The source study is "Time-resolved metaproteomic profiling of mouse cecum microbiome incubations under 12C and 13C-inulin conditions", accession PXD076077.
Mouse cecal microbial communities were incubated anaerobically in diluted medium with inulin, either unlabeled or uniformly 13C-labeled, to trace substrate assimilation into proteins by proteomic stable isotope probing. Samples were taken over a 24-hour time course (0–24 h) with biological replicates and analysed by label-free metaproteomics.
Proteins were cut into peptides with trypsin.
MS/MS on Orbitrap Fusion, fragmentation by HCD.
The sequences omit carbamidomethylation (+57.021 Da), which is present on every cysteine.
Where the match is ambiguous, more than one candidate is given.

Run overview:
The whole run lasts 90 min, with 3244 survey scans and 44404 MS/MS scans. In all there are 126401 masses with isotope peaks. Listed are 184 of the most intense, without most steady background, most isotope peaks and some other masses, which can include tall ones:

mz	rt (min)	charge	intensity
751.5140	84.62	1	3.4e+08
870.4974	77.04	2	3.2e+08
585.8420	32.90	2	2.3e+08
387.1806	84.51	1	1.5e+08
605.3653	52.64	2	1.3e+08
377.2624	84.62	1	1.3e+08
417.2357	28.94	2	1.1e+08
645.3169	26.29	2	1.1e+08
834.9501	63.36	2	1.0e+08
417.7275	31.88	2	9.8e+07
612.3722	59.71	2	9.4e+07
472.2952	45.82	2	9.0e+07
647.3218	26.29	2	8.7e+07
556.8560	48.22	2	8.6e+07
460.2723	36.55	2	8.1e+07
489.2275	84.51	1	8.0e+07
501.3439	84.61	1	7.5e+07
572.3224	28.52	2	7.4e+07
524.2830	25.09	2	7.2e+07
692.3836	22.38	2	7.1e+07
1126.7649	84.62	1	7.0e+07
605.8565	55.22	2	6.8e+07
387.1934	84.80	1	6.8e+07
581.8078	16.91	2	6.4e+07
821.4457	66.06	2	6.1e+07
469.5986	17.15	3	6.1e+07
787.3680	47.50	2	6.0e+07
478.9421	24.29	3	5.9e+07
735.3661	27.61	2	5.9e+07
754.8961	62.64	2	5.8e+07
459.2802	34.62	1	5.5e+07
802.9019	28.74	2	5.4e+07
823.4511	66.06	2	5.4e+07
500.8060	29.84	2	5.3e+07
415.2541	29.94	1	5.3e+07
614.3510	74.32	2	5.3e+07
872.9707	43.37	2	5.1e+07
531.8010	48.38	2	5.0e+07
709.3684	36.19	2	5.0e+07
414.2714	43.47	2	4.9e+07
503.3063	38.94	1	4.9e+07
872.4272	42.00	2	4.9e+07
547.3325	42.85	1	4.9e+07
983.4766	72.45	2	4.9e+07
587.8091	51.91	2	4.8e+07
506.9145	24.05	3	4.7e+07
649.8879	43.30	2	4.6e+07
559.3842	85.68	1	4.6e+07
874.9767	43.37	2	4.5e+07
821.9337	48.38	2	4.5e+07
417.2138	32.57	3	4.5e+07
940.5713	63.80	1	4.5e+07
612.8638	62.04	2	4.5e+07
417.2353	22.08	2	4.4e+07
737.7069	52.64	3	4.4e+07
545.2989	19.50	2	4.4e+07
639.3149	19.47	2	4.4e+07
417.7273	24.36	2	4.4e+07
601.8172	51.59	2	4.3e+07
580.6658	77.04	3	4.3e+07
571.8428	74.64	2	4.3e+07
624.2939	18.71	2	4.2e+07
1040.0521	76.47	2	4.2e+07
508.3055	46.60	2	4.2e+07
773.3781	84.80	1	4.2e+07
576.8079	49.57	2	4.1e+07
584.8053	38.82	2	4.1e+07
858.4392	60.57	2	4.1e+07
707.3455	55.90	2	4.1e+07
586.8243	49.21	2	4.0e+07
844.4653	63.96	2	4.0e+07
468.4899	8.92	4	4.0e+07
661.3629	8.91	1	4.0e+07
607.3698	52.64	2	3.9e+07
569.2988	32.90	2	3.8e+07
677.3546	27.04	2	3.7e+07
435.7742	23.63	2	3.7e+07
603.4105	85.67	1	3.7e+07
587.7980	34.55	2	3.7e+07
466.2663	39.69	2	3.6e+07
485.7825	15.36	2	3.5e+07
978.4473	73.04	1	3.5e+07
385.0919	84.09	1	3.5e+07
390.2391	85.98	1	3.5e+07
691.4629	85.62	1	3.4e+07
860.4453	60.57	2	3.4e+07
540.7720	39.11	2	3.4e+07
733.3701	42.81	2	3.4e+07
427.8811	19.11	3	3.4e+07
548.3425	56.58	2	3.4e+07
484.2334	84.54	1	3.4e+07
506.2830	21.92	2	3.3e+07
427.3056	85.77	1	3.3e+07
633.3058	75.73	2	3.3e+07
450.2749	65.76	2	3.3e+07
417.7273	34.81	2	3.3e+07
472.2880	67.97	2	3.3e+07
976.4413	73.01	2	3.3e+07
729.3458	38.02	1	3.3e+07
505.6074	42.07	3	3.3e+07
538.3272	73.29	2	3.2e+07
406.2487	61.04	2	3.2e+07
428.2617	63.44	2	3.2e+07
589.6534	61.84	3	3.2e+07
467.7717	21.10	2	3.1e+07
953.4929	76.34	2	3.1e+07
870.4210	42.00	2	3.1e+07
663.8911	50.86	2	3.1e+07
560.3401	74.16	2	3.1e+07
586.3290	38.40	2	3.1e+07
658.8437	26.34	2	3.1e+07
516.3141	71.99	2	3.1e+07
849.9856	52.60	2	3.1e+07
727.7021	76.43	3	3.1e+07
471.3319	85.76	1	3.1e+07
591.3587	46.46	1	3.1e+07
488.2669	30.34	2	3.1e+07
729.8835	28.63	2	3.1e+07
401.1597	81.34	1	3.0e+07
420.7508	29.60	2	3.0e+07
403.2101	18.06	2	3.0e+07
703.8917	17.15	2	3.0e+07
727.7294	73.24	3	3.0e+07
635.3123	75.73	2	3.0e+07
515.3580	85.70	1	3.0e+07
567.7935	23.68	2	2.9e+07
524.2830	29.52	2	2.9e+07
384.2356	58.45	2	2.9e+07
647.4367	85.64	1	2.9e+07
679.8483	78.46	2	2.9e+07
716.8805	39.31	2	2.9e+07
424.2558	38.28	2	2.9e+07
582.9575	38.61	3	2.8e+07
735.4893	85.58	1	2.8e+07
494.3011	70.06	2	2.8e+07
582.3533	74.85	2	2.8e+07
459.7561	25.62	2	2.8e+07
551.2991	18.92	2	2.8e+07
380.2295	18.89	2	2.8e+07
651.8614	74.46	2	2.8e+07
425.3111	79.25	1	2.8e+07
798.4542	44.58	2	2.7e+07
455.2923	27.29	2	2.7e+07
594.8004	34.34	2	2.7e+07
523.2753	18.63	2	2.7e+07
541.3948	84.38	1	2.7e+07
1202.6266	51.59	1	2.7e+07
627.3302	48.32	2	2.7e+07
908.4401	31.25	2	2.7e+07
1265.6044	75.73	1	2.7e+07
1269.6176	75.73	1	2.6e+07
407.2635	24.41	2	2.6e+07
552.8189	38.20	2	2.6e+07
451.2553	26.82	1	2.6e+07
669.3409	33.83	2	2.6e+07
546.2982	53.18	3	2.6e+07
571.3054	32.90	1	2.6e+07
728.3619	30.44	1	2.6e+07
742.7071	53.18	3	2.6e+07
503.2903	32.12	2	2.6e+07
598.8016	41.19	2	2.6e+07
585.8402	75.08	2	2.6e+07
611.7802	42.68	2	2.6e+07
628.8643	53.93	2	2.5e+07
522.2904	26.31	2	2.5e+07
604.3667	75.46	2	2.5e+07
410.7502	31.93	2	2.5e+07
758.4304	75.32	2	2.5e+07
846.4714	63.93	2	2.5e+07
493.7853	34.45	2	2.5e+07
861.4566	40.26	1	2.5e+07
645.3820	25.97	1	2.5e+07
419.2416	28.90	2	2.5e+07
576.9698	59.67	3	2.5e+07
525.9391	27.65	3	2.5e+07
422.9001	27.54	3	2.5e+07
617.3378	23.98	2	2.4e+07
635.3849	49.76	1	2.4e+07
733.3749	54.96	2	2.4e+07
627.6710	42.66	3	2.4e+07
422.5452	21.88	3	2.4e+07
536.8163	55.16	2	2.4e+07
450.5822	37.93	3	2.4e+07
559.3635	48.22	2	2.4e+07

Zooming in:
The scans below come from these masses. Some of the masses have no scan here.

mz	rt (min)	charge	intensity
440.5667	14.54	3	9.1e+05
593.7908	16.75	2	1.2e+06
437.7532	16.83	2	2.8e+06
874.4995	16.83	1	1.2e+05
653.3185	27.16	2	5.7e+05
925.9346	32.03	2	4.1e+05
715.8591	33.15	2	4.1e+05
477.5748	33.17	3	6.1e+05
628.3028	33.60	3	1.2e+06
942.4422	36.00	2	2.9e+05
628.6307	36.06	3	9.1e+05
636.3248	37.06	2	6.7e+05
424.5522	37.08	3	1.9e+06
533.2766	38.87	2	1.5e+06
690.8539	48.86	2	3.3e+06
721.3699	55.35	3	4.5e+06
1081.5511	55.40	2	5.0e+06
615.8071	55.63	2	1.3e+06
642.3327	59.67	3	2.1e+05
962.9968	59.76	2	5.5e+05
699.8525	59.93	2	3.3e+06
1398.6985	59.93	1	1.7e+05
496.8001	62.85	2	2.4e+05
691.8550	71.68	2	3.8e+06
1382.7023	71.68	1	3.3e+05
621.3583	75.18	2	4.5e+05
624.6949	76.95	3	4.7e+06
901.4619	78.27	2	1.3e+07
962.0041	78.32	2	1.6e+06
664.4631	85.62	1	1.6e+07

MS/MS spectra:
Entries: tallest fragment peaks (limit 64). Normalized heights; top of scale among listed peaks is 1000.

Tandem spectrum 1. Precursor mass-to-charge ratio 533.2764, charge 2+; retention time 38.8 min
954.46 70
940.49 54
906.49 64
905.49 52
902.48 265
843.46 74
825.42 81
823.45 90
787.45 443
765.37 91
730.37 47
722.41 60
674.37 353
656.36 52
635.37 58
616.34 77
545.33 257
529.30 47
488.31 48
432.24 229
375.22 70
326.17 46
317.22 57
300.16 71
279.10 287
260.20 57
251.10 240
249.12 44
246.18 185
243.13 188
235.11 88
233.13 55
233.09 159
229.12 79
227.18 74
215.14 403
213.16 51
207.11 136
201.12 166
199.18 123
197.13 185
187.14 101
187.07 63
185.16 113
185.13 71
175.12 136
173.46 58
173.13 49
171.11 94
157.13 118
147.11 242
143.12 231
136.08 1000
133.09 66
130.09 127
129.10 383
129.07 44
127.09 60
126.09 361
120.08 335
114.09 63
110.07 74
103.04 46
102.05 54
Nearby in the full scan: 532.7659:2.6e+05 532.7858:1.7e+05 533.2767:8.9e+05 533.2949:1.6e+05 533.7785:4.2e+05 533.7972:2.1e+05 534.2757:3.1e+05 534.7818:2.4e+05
Proposed peptide: YDIELGEVK, probability 0.99
Identified fragments: 102.05 -> immonium E | 129.10 -> y1-H2O | 130.09 -> y1-NH3 | 136.08 -> immonium Y | 143.12 -> LG-CO internal | 147.11 -> y1 | 171.11 -> LG internal | 187.07 -> GE internal | 201.12 -> DI-CO internal | 215.14 -> IE-CO internal | 229.12 -> DI internal | 243.13 -> IE internal | 246.18 -> y2 | 251.10 -> a2 | 279.10 -> b2 | 300.16 -> ELG internal | 375.22 -> y3 | 432.24 -> y4 | 545.33 -> y5 | 656.36 -> y6-H2O | 674.37 -> y6 | 787.45 -> y7 | 902.48 -> y8

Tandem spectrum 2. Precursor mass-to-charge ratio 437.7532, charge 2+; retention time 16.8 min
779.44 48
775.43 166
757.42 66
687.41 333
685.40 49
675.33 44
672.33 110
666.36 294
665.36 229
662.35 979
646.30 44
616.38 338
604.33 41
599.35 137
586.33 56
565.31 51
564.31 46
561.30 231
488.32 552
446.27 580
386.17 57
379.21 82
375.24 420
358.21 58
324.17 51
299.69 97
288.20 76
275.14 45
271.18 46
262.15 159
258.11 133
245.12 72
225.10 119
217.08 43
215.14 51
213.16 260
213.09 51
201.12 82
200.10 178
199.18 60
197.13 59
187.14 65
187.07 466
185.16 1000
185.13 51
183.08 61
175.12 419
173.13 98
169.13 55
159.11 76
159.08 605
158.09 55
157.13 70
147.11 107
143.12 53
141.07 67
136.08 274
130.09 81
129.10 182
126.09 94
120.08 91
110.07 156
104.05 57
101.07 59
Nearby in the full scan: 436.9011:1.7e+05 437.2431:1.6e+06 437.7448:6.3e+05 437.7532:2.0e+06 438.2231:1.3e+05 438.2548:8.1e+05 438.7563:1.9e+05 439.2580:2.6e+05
Proposed peptide: VLTDASIR, probability 0.99
Identified fragments: 141.07 -> AS-H2O internal | 158.09 -> y1-NH3 | 159.08 -> AS internal | 173.13 -> SI-CO internal | 175.12 -> y1 | 185.16 -> a2 | 187.07 -> DA internal | 187.14 -> LT-CO internal | 197.13 -> LT-H2O internal | 201.12 -> SI internal | 213.16 -> b2 | 215.14 -> LT internal | 217.08 -> TD internal | 271.18 -> y2-NH3 | 288.20 -> y2 | 358.21 -> y3-NH3 | 375.24 -> y3 | 379.21 -> y7-H2O²⁺ | 446.27 -> y4 | 561.30 -> y5 | 662.35 -> y6 | 757.42 -> y7-H2O | 775.43 -> y7

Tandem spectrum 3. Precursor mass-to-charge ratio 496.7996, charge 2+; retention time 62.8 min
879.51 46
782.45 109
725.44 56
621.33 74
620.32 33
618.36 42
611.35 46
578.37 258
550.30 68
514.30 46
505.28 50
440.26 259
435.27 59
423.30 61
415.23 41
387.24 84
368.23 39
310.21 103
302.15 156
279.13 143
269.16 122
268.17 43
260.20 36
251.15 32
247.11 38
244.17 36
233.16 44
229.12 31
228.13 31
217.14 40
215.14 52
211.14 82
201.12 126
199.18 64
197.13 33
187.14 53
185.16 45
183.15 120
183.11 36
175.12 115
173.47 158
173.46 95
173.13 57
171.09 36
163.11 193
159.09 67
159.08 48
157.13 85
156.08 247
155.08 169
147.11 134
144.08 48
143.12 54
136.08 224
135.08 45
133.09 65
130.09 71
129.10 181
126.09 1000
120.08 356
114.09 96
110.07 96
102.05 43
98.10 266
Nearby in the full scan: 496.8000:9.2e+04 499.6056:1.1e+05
Proposed peptide: LPGFPIVLH, probability 0.98
Identified fragments: 110.07 -> immonium H | 120.08 -> immonium F | 156.08 -> y1 | 183.15 -> a2 | 211.14 -> b2 | 251.15 -> y2-H2O | 268.17 -> b3 | 269.16 -> y2 | 302.15 -> PGF internal | 310.21 -> PIV internal | 368.23 -> y3 | 387.24 -> a4 | 415.23 -> b4 | 423.30 -> PIVL internal | 440.26 -> y8²⁺ | 578.37 -> y5 | 611.35 -> PGFPIV internal | 725.44 -> y6 | 782.45 -> y7 | 879.51 -> y8

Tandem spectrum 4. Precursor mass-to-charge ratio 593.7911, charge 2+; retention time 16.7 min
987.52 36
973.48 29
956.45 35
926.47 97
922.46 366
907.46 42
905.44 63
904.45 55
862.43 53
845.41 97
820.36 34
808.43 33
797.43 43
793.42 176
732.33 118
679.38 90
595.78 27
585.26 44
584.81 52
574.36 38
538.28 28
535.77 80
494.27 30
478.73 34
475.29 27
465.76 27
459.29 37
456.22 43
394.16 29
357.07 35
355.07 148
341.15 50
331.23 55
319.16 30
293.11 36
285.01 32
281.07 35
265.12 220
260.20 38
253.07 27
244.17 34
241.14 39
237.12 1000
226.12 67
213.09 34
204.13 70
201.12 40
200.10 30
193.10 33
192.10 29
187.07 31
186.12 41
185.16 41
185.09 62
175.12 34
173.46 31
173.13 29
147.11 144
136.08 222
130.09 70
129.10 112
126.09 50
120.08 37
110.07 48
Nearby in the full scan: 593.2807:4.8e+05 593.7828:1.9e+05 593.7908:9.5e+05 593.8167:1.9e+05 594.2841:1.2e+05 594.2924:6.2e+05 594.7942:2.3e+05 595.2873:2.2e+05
Proposed peptide: TYENGYQAIK, probability 0.99
Identified fragments: 129.10 -> y1-H2O | 130.09 -> y1-NH3 | 136.08 -> immonium Y | 147.11 -> y1 | 200.10 -> QA internal | 237.12 -> a2 | 260.20 -> y2 | 265.12 -> b2 | 293.11 -> YE internal | 331.23 -> y3 | 394.16 -> b3 | 459.29 -> y4 | 679.38 -> y6 | 793.42 -> y7 | 904.45 -> y8-H2O | 905.44 -> y8-NH3 | 922.46 -> y8

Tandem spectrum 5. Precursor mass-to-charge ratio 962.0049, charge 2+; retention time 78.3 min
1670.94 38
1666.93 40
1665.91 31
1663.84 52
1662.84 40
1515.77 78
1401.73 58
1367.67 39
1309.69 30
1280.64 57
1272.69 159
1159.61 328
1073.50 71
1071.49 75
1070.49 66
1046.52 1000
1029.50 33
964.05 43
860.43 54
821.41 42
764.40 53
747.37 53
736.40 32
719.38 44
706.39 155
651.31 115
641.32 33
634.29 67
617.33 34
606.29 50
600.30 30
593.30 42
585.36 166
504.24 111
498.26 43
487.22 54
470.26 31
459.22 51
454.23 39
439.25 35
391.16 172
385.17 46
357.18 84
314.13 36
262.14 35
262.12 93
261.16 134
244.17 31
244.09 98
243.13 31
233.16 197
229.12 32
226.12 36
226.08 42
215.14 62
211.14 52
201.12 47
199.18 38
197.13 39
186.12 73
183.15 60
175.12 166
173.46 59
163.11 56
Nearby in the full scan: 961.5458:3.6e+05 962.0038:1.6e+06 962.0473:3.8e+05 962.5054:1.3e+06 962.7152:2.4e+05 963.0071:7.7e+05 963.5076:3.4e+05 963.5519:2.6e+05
Proposed peptide: FLFNEILPQDLGFVDR, probability 0.35; FIFNEIIPQDLGFVDR, probability 0.30; FIFNEILPQDLGFVDR, probability 0.30
The I/L forms fit the peaks equally well.
Identified fragments for the leading candidate: 175.12 -> y1 | 183.15 -> LP-CO internal | 201.12 -> DL-CO internal | 211.14 -> LP internal | 215.14 -> EI-CO internal | 226.08 -> NE-H2O internal | 226.12 -> PQ internal | 229.12 -> DL internal | 233.16 -> a2 | 243.13 -> EI internal | 244.09 -> NE internal | 261.16 -> b2 | 262.12 -> FN internal | 357.18 -> NEI internal | 391.16 -> FNE internal | 454.23 -> LPQD internal | 470.26 -> NEIL internal | 504.24 -> LFNE internal | 593.30 -> y5 | 634.29 -> b5-NH3 | 651.31 -> b5 | 706.39 -> y6 | 736.40 -> a6 | 747.37 -> b6-NH3 | 764.40 -> b6 | 821.41 -> y7 | 1029.50 -> y9-NH3 | 1046.52 -> y9 | 1159.61 -> y10 | 1272.69 -> y11 | 1401.73 -> y12 | 1515.77 -> y13 | 1662.84 -> y14 | 1663.84 -> y14 M+1

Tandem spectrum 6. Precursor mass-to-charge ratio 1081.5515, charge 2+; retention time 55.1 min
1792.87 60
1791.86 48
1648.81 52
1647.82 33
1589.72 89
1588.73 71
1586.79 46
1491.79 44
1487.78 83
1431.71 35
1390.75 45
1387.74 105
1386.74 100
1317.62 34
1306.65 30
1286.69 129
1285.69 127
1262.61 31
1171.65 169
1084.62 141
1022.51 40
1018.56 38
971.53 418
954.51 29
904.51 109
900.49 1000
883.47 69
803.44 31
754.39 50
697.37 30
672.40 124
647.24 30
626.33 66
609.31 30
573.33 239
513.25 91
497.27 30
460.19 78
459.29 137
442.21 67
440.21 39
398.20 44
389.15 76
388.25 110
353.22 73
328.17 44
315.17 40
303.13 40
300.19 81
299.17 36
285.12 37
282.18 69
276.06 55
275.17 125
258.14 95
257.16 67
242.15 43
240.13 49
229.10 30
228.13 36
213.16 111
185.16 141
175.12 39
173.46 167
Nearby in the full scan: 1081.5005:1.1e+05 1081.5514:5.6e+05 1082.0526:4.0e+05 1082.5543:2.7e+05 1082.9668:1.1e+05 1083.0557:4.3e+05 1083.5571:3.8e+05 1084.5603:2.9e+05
Proposed peptide: IVSAGSCTTNSLAPMVNALQK, probability 0.99
Identified fragments: 185.16 -> a2 | 213.16 -> b2 | 229.10 -> PM internal | 242.15 -> LQ internal | 257.16 -> y2-H2O | 258.14 -> y2-NH3 | 275.17 -> y2 | 282.18 -> b3-H2O | 285.12 -> TNS-H2O internal | 299.17 -> NAL internal | 300.19 -> b3 | 303.13 -> TNS internal | 315.17 -> NSL internal | 328.17 -> PMV internal | 353.22 -> b4-H2O | 388.25 -> y3 | 442.21 -> PMVN internal | 459.29 -> y4 | 497.27 -> b6-H2O | 513.25 -> PMVNA internal | 573.33 -> y5 | 626.33 -> PMVNAL internal | 672.40 -> y6 | 803.44 -> y7 | 883.47 -> y8-NH3 | 900.49 -> y8 | 954.51 -> y9-NH3 | 971.53 -> y9 | 1084.62 -> y10 | 1171.65 -> y11 | 1262.61 -> b13 | 1285.69 -> y12 | 1286.69 -> y12 M+1 | 1386.74 -> y13 | 1387.74 -> y13 M+1 | 1487.78 -> y14 | 1647.82 -> y15 | 1648.81 -> y15 M+1 | 1791.86 -> y17 | 1792.87 -> y17 M+1

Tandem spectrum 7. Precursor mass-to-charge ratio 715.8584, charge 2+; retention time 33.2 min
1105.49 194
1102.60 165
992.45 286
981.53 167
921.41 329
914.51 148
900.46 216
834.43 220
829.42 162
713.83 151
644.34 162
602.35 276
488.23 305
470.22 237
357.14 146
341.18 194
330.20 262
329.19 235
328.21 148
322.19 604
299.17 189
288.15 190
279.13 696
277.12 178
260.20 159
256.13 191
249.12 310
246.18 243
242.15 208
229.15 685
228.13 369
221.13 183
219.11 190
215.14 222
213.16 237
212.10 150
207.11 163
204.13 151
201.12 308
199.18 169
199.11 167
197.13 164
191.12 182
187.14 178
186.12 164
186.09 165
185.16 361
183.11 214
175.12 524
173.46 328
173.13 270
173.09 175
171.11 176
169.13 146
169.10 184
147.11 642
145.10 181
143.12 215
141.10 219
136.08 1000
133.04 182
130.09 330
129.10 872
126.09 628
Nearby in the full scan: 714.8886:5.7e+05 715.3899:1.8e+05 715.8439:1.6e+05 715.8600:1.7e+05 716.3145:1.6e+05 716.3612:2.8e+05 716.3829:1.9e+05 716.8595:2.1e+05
Proposed peptide: FAACHLLNEEVK, probability 0.90
Identified fragments: 129.10 -> y1-H2O | 130.09 -> y1-NH3 | 133.04 -> immonium C(cam) | 147.11 -> y1 | 191.12 -> a2 | 219.11 -> b2 | 229.15 -> y2-NH3 | 246.18 -> y2 | 981.53 -> y8

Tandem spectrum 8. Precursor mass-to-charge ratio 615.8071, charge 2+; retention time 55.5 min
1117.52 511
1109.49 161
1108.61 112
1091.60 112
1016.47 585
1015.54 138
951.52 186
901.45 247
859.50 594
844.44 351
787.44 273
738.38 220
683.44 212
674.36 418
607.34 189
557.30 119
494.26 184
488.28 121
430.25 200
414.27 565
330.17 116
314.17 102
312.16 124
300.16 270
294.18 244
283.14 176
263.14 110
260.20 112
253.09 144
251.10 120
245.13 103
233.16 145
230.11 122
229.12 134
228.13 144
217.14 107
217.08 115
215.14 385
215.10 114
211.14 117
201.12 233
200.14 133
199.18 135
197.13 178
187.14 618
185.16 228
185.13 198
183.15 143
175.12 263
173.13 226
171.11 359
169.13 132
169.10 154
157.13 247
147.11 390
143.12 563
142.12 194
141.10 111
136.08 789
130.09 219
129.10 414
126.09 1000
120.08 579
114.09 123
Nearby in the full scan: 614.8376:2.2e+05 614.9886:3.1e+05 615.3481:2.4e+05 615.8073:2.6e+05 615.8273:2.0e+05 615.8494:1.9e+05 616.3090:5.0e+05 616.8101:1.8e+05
Proposed peptide: ITDYMLAEFK, probability 0.99
Identified fragments: 120.08 -> immonium F | 129.10 -> y1-H2O | 130.09 -> y1-NH3 | 136.08 -> immonium Y | 147.11 -> y1 | 187.14 -> a2 | 197.13 -> b2-H2O | 215.14 -> b2 | 294.18 -> y2 | 312.16 -> b3-H2O | 314.17 -> LAE internal | 330.17 -> b3 | 494.26 -> y4 | 607.34 -> y5 | 738.38 -> y6 | 901.45 -> y7 | 1016.47 -> y8 | 1117.52 -> y9

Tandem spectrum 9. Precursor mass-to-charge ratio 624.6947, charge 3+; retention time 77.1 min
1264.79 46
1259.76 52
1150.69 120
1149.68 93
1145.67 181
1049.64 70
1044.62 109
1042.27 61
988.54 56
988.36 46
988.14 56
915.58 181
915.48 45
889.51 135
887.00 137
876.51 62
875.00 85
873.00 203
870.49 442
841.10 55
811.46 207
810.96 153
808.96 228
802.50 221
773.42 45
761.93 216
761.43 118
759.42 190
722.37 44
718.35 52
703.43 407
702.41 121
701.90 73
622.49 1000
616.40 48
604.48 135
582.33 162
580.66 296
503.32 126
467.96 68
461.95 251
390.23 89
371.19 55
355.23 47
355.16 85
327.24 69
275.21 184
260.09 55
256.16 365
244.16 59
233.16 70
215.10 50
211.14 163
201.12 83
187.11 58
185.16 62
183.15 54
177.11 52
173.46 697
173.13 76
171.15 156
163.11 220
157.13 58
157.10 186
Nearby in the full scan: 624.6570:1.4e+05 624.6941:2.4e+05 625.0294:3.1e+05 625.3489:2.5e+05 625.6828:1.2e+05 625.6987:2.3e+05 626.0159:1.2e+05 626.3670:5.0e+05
Proposed peptide: VGVVDGSLTELVSILDKK, probability 0.99
Identified fragments: 157.10 -> b2 | 187.11 -> y3-NH3²⁺ | 256.16 -> b3 | 260.09 -> DGS internal | 275.21 -> y2 | 327.24 -> a4 | 355.23 -> b4 | 371.19 -> GVVD internal | 390.23 -> y3 | 503.32 -> y4 | 616.40 -> y5 | 701.90 -> y13²⁺ | 702.41 -> y13²⁺ M+1 | 703.43 -> y6 | 759.42 -> y14²⁺ | 802.50 -> y7 | 808.96 -> y15²⁺ | 887.00 -> y17²⁺ | 915.58 -> y8 | 1044.62 -> y9 | 1145.67 -> y10

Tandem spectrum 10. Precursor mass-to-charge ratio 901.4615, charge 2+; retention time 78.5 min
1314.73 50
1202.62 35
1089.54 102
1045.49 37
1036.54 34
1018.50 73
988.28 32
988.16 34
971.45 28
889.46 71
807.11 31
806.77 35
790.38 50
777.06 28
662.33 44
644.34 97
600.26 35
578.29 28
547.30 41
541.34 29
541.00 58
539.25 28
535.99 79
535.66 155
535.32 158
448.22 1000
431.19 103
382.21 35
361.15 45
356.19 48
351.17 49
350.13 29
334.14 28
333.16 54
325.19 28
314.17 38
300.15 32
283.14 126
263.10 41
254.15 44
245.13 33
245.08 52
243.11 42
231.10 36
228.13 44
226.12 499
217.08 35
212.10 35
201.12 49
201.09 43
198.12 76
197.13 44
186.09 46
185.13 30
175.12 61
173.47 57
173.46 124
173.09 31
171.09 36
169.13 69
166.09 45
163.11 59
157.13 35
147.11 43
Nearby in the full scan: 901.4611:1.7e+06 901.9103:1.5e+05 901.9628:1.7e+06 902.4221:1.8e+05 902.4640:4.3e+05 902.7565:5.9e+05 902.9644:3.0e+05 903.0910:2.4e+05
Proposed peptide: GANLAEMTSLGLPVPQGF, probability 0.90
Identified fragments: 166.09 -> y1 | 243.11 -> b3 | 283.14 -> PQG internal | 314.17 -> LAE internal | 325.19 -> VPQ internal | 333.16 -> y3-H2O | 334.14 -> y3-NH3 | 351.17 -> y3 | 356.19 -> b4 | 382.21 -> VPQG internal | 431.19 -> y4-NH3 | 448.22 -> y4 | 539.25 -> b6-NH3 | 644.34 -> y6 | 971.45 -> b10-NH3 | 1045.49 -> b11

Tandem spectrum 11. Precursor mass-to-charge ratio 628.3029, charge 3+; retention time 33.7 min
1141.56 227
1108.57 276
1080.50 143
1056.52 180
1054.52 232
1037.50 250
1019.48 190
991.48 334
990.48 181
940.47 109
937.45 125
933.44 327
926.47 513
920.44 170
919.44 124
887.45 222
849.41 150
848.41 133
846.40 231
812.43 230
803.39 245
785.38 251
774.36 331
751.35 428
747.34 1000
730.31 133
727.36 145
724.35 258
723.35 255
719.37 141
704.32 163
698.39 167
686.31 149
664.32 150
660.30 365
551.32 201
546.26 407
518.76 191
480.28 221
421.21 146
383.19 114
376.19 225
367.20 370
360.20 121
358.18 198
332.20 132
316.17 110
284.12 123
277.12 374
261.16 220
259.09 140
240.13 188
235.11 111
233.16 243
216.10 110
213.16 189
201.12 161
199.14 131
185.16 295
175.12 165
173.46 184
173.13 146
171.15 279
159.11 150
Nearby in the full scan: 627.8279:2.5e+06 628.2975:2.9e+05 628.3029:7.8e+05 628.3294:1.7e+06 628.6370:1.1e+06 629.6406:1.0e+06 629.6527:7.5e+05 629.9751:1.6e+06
Proposed peptide: EKYPDAVFSVSNGENAR, probability 0.99
Identified fragments: 175.12 -> y1 | 240.13 -> b2-H2O | 284.12 -> PDA internal | 360.20 -> y3 | 383.19 -> PDAV internal | 421.21 -> b3 | 546.26 -> y5 | 660.30 -> y6 | 686.31 -> b6-H2O | 704.32 -> b6 | 730.31 -> y7-NH3 | 747.34 -> y7 | 785.38 -> b7-H2O | 803.39 -> b7 | 846.40 -> y8 | 933.44 -> y9 | 1019.48 -> b9-H2O | 1037.50 -> b9 | 1080.50 -> y10
Probable second peptide in the scan: LSQNNFALGYK (2+, m/z 627.83): 201.12 -> b2 | 367.20 -> y3 | 480.28 -> y4 | 551.32 -> y5 | 698.39 -> y6 | 812.43 -> y7 | 926.47 -> y8 | 1054.52 -> y9 | 1141.56 -> y10

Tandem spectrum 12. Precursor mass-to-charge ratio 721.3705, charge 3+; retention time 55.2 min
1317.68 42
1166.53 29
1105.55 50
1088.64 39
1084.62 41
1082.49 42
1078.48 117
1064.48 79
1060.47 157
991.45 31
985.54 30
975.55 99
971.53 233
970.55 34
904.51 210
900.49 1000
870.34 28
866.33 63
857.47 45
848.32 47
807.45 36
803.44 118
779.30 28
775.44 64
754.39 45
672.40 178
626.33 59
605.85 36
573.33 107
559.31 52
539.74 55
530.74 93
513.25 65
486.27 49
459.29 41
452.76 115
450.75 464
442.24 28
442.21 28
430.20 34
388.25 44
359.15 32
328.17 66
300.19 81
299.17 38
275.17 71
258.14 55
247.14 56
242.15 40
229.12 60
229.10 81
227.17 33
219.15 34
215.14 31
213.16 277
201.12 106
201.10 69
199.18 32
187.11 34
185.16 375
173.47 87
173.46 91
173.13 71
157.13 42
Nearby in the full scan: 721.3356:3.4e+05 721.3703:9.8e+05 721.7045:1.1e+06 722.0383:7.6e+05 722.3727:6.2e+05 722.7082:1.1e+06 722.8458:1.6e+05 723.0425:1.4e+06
Same neutral mass as scan 6, at another charge and at about the same time. Recurring here: that scan's y3, y4, y5, y6, y7, y8, y9 and y10.
Proposed peptide: IVSAGSCTTNSLAPMVNALQK, probability 0.99
Identified fragments: 173.13 -> SL-CO internal | 185.16 -> a2 | 187.11 -> VS internal | 201.10 -> PM-CO internal | 201.12 -> SL internal | 213.16 -> b2 | 229.10 -> PM internal | 242.15 -> LQ internal | 258.14 -> y2-NH3 | 275.17 -> y2 | 299.17 -> NAL internal | 300.19 -> b3 | 328.17 -> PMV internal | 388.25 -> y3 | 442.21 -> PMVN internal | 442.24 -> y8-NH3²⁺ | 450.75 -> y8²⁺ | 459.29 -> y4 | 486.27 -> y9²⁺ | 513.25 -> PMVNA internal | 573.33 -> y5 | 626.33 -> PMVNAL internal | 672.40 -> y6 | 803.44 -> y7 | 900.49 -> y8 | 971.53 -> y9 | 991.45 -> b10 | 1060.47 -> b11-H2O | 1078.48 -> b11 | 1084.62 -> y10

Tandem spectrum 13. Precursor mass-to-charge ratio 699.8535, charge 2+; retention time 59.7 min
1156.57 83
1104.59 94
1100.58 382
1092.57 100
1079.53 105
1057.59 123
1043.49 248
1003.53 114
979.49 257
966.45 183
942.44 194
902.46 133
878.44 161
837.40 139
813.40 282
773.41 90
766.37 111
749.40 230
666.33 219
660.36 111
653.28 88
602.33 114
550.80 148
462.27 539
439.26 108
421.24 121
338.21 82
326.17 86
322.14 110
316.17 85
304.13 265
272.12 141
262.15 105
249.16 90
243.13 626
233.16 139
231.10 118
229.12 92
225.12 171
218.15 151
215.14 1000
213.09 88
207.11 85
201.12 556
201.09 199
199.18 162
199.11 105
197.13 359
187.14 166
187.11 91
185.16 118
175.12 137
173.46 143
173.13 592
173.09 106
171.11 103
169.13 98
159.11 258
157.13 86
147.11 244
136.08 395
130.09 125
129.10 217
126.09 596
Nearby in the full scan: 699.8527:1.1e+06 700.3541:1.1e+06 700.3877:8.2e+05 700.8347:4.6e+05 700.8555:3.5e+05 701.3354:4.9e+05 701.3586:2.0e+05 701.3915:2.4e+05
Proposed peptide: ELLTEFGM[Oxidation]PFAK, probability 0.99
Identified fragments: 129.10 -> y1-H2O | 130.09 -> y1-NH3 | 147.11 -> y1 | 201.12 -> y2-NH3 | 215.14 -> a2 | 218.15 -> y2 | 225.12 -> b2-H2O | 243.13 -> b2 | 316.17 -> PFA internal | 338.21 -> b3-H2O | 439.26 -> b4-H2O | 462.27 -> y4 | 602.33 -> y6-CH4SO | 666.33 -> y6 | 749.40 -> y7-CH4SO | 813.40 -> y7 | 878.44 -> y8-CH4SO | 942.44 -> y8 | 979.49 -> y9-CH4SO | 1043.49 -> y9 | 1092.57 -> y10-CH4SO | 1156.57 -> y10

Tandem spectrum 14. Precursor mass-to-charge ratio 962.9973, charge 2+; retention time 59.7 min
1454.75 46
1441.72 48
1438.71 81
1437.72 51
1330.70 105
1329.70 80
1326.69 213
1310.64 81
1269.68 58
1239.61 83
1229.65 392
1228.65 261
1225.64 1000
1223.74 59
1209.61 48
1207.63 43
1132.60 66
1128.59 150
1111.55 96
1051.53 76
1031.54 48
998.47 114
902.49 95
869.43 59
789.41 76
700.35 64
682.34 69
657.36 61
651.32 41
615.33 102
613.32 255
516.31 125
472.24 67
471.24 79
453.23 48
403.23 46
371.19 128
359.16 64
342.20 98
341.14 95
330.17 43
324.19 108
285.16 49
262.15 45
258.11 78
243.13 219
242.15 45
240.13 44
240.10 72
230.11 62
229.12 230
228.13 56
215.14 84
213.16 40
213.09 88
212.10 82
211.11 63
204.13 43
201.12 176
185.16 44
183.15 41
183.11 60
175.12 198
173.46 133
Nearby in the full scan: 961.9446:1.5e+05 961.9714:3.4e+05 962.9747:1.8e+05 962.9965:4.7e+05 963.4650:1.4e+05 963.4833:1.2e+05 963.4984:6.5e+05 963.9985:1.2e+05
Proposed peptide: EVLEQTPPELSADIIDR, probability 0.99
Identified fragments: 175.12 -> y1 | 185.16 -> VL-CO internal | 201.12 -> a2 | 211.11 -> b2-H2O | 212.10 -> QT-H2O internal | 213.16 -> VL internal | 215.14 -> LE-CO internal | 229.12 -> b2 | 230.11 -> QT internal | 240.10 -> EQ-H2O internal | 243.13 -> LE internal | 258.11 -> EQ internal | 324.19 -> b3-H2O | 330.17 -> ELS internal | 341.14 -> EQT-H2O internal | 342.20 -> b3 | 359.16 -> EQT internal | 371.19 -> LEQ internal | 403.23 -> y3 | 453.23 -> b4-H2O | 471.24 -> b4 | 472.24 -> LEQT internal | 516.31 -> y4 | 613.32 -> y11²⁺ | 682.34 -> b6-H2O | 700.35 -> b6 | 789.41 -> y7 | 902.49 -> y8 | 1031.54 -> y9 | 1128.59 -> y10 | 1207.63 -> y11-H2O | 1225.64 -> y11 | 1326.69 -> y12 | 1437.72 -> y13-NH3 | 1454.75 -> y13

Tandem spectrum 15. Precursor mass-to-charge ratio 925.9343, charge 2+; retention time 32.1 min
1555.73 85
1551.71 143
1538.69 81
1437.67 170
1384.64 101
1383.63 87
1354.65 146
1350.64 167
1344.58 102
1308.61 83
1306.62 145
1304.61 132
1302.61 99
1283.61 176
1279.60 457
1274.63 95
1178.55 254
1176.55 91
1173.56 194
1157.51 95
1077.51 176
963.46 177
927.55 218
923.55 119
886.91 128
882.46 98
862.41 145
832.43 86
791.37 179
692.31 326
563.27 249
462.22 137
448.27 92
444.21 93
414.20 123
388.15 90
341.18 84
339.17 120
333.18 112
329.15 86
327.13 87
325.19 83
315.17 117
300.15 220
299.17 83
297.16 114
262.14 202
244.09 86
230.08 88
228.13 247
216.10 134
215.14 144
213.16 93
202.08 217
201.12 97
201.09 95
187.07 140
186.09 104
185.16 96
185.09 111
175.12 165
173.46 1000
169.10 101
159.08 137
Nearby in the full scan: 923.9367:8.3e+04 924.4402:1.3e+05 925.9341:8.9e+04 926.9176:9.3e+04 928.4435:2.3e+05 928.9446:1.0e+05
Proposed peptide: DAINSATTNTAVETAEDK, probability 0.98
Identified fragments: 159.08 -> a2 | 187.07 -> b2 | 262.14 -> y2 | 297.16 -> INS-H2O internal | 299.17 -> AIN internal | 300.15 -> b3 | 315.17 -> INS internal | 414.20 -> b4 | 444.21 -> y4-H2O | 462.22 -> y4 | 563.27 -> y5 | 692.31 -> y6 | 791.37 -> y7 | 862.41 -> y8 | 963.46 -> y9 | 1077.51 -> y10 | 1178.55 -> y11 | 1279.60 -> y12 | 1350.64 -> y13 | 1437.67 -> y14 | 1551.71 -> y15

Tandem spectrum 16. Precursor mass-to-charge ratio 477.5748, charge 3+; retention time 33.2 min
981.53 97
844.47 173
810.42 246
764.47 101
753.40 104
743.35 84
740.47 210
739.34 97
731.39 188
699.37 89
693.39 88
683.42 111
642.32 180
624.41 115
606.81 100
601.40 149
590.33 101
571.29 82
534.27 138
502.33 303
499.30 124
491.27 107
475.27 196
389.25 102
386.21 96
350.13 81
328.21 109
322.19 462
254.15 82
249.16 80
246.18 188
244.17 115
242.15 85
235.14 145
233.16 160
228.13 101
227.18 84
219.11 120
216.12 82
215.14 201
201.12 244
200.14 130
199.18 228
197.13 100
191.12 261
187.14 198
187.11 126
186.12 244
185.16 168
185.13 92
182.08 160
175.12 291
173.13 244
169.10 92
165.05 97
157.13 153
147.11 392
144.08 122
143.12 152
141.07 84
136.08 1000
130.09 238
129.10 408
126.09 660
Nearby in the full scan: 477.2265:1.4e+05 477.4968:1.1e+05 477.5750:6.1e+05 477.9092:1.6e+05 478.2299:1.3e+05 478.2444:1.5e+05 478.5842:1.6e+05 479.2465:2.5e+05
Same neutral mass as scan 7, in a different charge state and at about the same time. Recurring here: that scan's b2, y1, y2 and y8.
Proposed peptide: FAACHLLNEEVK, probability 0.99
Identified fragments: 129.10 -> y1-H2O | 130.09 -> y1-NH3 | 147.11 -> y1 | 191.12 -> a2 | 219.11 -> b2 | 246.18 -> y2 | 491.27 -> y8²⁺ | 571.29 -> y9²⁺ | 606.81 -> y10²⁺ | 642.32 -> y11²⁺ | 731.39 -> y6 | 844.47 -> y7 | 981.53 -> y8

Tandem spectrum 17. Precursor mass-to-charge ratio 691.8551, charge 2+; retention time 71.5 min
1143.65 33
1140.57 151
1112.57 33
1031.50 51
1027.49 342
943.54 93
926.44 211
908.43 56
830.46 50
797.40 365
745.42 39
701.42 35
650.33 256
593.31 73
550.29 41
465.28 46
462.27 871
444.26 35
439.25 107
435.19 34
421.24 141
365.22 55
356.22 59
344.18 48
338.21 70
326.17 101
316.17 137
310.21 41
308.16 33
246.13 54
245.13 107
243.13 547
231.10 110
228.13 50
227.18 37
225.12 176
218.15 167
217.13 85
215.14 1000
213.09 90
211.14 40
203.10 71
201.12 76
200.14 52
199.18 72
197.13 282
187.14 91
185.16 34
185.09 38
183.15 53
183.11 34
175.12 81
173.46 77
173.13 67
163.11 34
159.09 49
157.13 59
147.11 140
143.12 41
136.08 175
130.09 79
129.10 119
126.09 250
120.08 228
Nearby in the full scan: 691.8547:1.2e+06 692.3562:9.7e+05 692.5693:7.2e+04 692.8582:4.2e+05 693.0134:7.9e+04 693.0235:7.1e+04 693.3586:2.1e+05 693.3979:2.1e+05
Against scan 13, this peptide measures about 16.00 Da lighter. Recurring here: scan 13's b2, y1, y2 and y4. Shifted by that mass: that scan's y6 to 650.33, y7 to 797.40, y8 to 926.44, y9 to 1027.49, y10 to 1140.57.
Proposed peptide: ELLTEFGMPFAK, probability 0.99
Identified fragments: 120.08 -> immonium F | 129.10 -> y1-H2O | 130.09 -> y1-NH3 | 147.11 -> y1 | 199.18 -> LL-CO internal | 200.14 -> y2-H2O | 201.12 -> y2-NH3 | 203.10 -> TE-CO internal | 213.09 -> TE-H2O internal | 215.14 -> a2 | 217.13 -> PF-CO internal | 218.15 -> y2 | 225.12 -> b2-H2O | 227.18 -> LL internal | 231.10 -> TE internal | 243.13 -> b2 | 245.13 -> PF internal | 316.17 -> PFA internal | 326.17 -> LTE-H2O internal | 338.21 -> b3-H2O | 344.18 -> LTE internal | 356.22 -> b3 | 365.22 -> y3 | 435.19 -> TEFG internal | 439.25 -> b4-H2O | 444.26 -> y4-H2O | 462.27 -> y4 | 593.31 -> y5 | 650.33 -> y6 | 797.40 -> y7 | 908.43 -> y8-H2O | 926.44 -> y8 | 1027.49 -> y9 | 1140.57 -> y10

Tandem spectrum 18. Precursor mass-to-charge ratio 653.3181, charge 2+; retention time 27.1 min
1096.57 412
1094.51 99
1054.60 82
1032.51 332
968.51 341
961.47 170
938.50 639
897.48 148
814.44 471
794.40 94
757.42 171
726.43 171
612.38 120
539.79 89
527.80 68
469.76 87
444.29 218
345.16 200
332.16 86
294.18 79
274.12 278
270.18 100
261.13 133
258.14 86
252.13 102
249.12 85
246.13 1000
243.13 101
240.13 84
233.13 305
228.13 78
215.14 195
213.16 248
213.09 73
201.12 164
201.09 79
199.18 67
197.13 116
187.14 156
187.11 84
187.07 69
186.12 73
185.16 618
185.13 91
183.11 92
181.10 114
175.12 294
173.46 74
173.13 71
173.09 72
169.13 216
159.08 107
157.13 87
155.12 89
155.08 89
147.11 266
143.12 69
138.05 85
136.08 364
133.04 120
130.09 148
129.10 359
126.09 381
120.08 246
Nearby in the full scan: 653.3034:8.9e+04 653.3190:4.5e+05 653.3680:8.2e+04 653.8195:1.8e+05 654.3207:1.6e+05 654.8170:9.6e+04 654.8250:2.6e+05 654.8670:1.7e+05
Proposed peptide: CIAM[Oxidation]GPTDGLVR, probability 0.99
Identified fragments: 133.04 -> a1 | 175.12 -> y1 | 246.13 -> a2 | 270.18 -> GLV internal | 274.12 -> b2 | 332.16 -> IAM[Oxidation] internal | 345.16 -> b3 | 444.29 -> y4 | 757.42 -> y7 | 814.44 -> y8 | 897.48 -> y9-CH4SO | 961.47 -> y9 | 968.51 -> y10-CH4SO | 1032.51 -> y10

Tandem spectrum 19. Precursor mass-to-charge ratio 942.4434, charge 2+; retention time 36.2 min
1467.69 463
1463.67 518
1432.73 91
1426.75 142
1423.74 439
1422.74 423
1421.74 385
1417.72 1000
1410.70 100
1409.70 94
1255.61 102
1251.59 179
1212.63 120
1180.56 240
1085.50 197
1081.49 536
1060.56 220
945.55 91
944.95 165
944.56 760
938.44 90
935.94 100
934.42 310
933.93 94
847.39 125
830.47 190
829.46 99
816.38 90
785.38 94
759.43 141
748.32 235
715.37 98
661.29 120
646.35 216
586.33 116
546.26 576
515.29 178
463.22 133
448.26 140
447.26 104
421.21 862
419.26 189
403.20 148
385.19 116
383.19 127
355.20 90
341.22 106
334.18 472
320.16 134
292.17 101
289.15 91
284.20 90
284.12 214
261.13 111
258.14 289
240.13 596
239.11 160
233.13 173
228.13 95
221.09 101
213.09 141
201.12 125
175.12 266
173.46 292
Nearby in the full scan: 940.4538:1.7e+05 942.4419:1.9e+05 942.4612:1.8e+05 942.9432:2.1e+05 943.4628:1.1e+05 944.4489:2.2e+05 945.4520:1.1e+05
Relative to scan 11, the neutral mass is about 0.99 Da heavier. The peaks in common include that scan's b3, y1 and y5. Moved by the same mass: scan 11's y6 to 661.29, y7 to 748.32, y8 to 847.39, y9 to 934.42, y10 to 1081.49.
Proposed peptide: EKYPDAVFSVSN[Deamidated]GENAR, probability 0.99
Identified fragments: 175.12 -> y1 | 240.13 -> b2-H2O | 258.14 -> b2 | 284.12 -> PDA internal | 334.18 -> VFS internal | 383.19 -> PDAV internal | 403.20 -> b3-H2O | 421.21 -> b3 | 546.26 -> y5 | 661.29 -> y6 | 748.32 -> y7 | 785.38 -> b7-H2O | 847.39 -> y8 | 933.93 -> precursor-NH3²⁺ | 934.42 -> y9 | 1081.49 -> y10 | 1180.56 -> y11 | 1251.59 -> y12 | 1463.67 -> y14

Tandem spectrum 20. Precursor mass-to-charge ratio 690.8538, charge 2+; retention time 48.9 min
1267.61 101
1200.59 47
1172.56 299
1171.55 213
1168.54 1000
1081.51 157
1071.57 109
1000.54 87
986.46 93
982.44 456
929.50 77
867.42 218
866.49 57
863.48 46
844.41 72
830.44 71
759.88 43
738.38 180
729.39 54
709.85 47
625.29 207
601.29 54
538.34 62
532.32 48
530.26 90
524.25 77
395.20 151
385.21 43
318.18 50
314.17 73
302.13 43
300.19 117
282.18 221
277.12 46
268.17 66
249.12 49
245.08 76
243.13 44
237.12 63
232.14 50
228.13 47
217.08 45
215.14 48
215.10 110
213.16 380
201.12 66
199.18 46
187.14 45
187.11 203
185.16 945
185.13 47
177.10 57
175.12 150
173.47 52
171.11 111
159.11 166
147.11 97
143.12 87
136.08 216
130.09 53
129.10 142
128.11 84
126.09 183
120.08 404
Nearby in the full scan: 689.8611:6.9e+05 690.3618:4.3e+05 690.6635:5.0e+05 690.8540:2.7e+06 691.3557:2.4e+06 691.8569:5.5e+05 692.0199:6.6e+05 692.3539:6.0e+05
Proposed peptide: IVSVDELTEYGR, probability 0.99
Identified fragments: 136.08 -> immonium Y | 159.11 -> VS-CO internal | 175.12 -> y1 | 185.16 -> a2 | 187.11 -> VS internal | 187.14 -> LT-CO internal | 213.16 -> b2 | 215.10 -> VD internal | 215.14 -> LT internal | 217.08 -> DE-CO internal | 232.14 -> y2 | 243.13 -> EL internal | 245.08 -> DE internal | 282.18 -> b3-H2O | 300.19 -> b3 | 302.13 -> SVD internal | 395.20 -> y3 | 524.25 -> y4 | 625.29 -> y5 | 738.38 -> y6 | 867.42 -> y7 | 982.44 -> y8 | 1081.51 -> y9 | 1168.54 -> y10 | 1267.61 -> y11

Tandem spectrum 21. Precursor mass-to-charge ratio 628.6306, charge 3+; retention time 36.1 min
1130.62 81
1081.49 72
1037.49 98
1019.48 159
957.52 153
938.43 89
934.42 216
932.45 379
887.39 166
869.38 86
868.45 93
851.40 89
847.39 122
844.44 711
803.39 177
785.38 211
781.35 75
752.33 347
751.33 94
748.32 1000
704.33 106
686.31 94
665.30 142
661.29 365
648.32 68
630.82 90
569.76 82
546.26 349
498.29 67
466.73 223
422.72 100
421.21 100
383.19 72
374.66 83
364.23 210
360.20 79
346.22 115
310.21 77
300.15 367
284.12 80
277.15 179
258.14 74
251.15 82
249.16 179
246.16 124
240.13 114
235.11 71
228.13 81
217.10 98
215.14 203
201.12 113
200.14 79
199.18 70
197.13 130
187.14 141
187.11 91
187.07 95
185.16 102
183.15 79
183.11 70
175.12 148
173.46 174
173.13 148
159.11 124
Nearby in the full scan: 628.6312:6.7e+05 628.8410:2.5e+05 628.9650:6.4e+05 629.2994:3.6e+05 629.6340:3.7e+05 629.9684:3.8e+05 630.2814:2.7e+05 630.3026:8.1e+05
The same neutral mass as scan 19, in a different charge state and at about the same time. The peaks in common include that scan's b3, y1, y5, y6, y7, y8, y9 and y10.
Proposed peptide: EKYPDAVFSVSN[Deamidated]GENAR, probability 0.99
Identified fragments: 159.11 -> SV-CO internal | 175.12 -> y1 | 187.07 -> DA internal | 187.11 -> SV internal | 217.10 -> FS-H2O internal | 235.11 -> FS internal | 240.13 -> b2-H2O | 246.16 -> y2 | 258.14 -> b2 | 284.12 -> PDA internal | 360.20 -> y3 | 374.66 -> y7²⁺ | 383.19 -> PDAV internal | 421.21 -> b3 | 466.73 -> b8-H2O²⁺ | 546.26 -> y5 | 661.29 -> y6 | 686.31 -> b6-H2O | 704.33 -> b6 | 748.32 -> y7 | 785.38 -> b7-H2O | 803.39 -> b7 | 847.39 -> y8 | 932.45 -> b8-H2O | 934.42 -> y9 | 1019.48 -> b9-H2O | 1037.49 -> b9 | 1081.49 -> y10

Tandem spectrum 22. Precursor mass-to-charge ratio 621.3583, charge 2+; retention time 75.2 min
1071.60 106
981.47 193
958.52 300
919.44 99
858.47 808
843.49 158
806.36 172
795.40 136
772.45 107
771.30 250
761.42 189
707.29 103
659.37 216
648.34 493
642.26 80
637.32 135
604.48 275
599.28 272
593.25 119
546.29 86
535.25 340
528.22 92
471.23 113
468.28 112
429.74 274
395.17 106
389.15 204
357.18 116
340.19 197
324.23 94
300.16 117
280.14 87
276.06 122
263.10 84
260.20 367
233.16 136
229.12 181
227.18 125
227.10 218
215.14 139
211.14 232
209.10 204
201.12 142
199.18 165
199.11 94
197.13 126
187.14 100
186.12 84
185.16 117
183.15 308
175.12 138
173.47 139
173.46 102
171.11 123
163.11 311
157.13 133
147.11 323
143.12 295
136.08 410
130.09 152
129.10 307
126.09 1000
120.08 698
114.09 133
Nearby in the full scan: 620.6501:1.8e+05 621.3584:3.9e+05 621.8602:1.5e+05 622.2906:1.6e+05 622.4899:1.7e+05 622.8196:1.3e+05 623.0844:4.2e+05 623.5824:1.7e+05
Proposed peptide: GIIDAILNGDIK, probability 0.99
Identified fragments: 129.10 -> y1-H2O | 130.09 -> y1-NH3 | 143.12 -> a2 | 147.11 -> y1 | 171.11 -> b2 | 260.20 -> y2 | 546.29 -> y5 | 659.37 -> y6 | 772.45 -> y7 | 843.49 -> y8 | 958.52 -> y9 | 1071.60 -> y10

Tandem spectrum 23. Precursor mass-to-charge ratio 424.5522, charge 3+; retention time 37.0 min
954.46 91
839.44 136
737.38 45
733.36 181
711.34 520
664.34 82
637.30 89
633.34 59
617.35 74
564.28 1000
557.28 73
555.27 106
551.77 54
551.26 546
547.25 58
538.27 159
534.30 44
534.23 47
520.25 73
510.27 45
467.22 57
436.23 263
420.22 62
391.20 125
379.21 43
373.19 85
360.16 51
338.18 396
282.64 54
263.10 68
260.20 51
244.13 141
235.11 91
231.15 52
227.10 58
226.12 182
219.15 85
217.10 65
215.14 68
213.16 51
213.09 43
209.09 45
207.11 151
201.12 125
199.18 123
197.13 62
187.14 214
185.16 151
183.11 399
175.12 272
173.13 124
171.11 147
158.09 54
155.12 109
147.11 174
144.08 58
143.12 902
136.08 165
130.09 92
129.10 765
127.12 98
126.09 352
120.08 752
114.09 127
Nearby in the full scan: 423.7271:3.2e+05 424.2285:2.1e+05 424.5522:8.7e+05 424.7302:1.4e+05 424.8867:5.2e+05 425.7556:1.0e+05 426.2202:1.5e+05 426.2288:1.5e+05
Proposed peptide: AVFDKFPEYR, probability 0.99
Identified fragments: 120.08 -> immonium F | 136.08 -> immonium Y | 143.12 -> a2 | 158.09 -> y1-NH3 | 171.11 -> b2 | 175.12 -> y1 | 209.09 -> PE-H2O internal | 227.10 -> PE internal | 235.11 -> FD-CO internal | 244.13 -> DK internal | 263.10 -> FD internal | 282.64 -> y4²⁺ | 338.18 -> y2 | 391.20 -> FDK internal | 420.22 -> y6²⁺ | 467.22 -> y3 | 538.27 -> FDKF internal | 547.25 -> y4-NH3 | 564.28 -> y4 | 711.34 -> y5 | 839.44 -> y6 | 954.46 -> y7

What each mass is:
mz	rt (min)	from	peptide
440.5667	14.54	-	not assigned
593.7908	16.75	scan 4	TYENGYQAIK
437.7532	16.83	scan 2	VLTDASIR
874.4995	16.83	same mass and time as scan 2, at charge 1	VLTDASIR
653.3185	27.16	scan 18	CIAM[Oxidation]GPTDGLVR
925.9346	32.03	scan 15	DAINSATTNTAVETAEDK
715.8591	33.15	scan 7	FAACHLLNEEVK
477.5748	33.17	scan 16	FAACHLLNEEVK
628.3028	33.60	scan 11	EKYPDAVFSVSNGENAR
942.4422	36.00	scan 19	EKYPDAVFSVSN[Deamidated]GENAR
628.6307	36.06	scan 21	EKYPDAVFSVSN[Deamidated]GENAR
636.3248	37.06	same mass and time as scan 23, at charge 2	AVFDKFPEYR
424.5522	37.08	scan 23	AVFDKFPEYR
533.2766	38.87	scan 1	YDIELGEVK
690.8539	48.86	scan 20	IVSVDELTEYGR
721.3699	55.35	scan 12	IVSAGSCTTNSLAPMVNALQK
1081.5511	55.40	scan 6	IVSAGSCTTNSLAPMVNALQK
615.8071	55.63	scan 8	ITDYMLAEFK
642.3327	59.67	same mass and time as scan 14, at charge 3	EVLEQTPPELSADIIDR
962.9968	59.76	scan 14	EVLEQTPPELSADIIDR
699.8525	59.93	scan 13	ELLTEFGM[Oxidation]PFAK
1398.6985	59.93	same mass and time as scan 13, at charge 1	ELLTEFGM[Oxidation]PFAK
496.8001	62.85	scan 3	LPGFPIVLH
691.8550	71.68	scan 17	ELLTEFGMPFAK
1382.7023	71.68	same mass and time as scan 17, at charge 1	ELLTEFGMPFAK
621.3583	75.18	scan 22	GIIDAILNGDIK
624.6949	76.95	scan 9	VGVVDGSLTELVSILDKK
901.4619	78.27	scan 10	GANLAEMTSLGLPVPQGF
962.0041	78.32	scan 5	FLFNEILPQDLGFVDR (I or L uncertain)
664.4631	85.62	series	likely an ethoxylated polymer, in a series 44.026 Da apart in neutral mass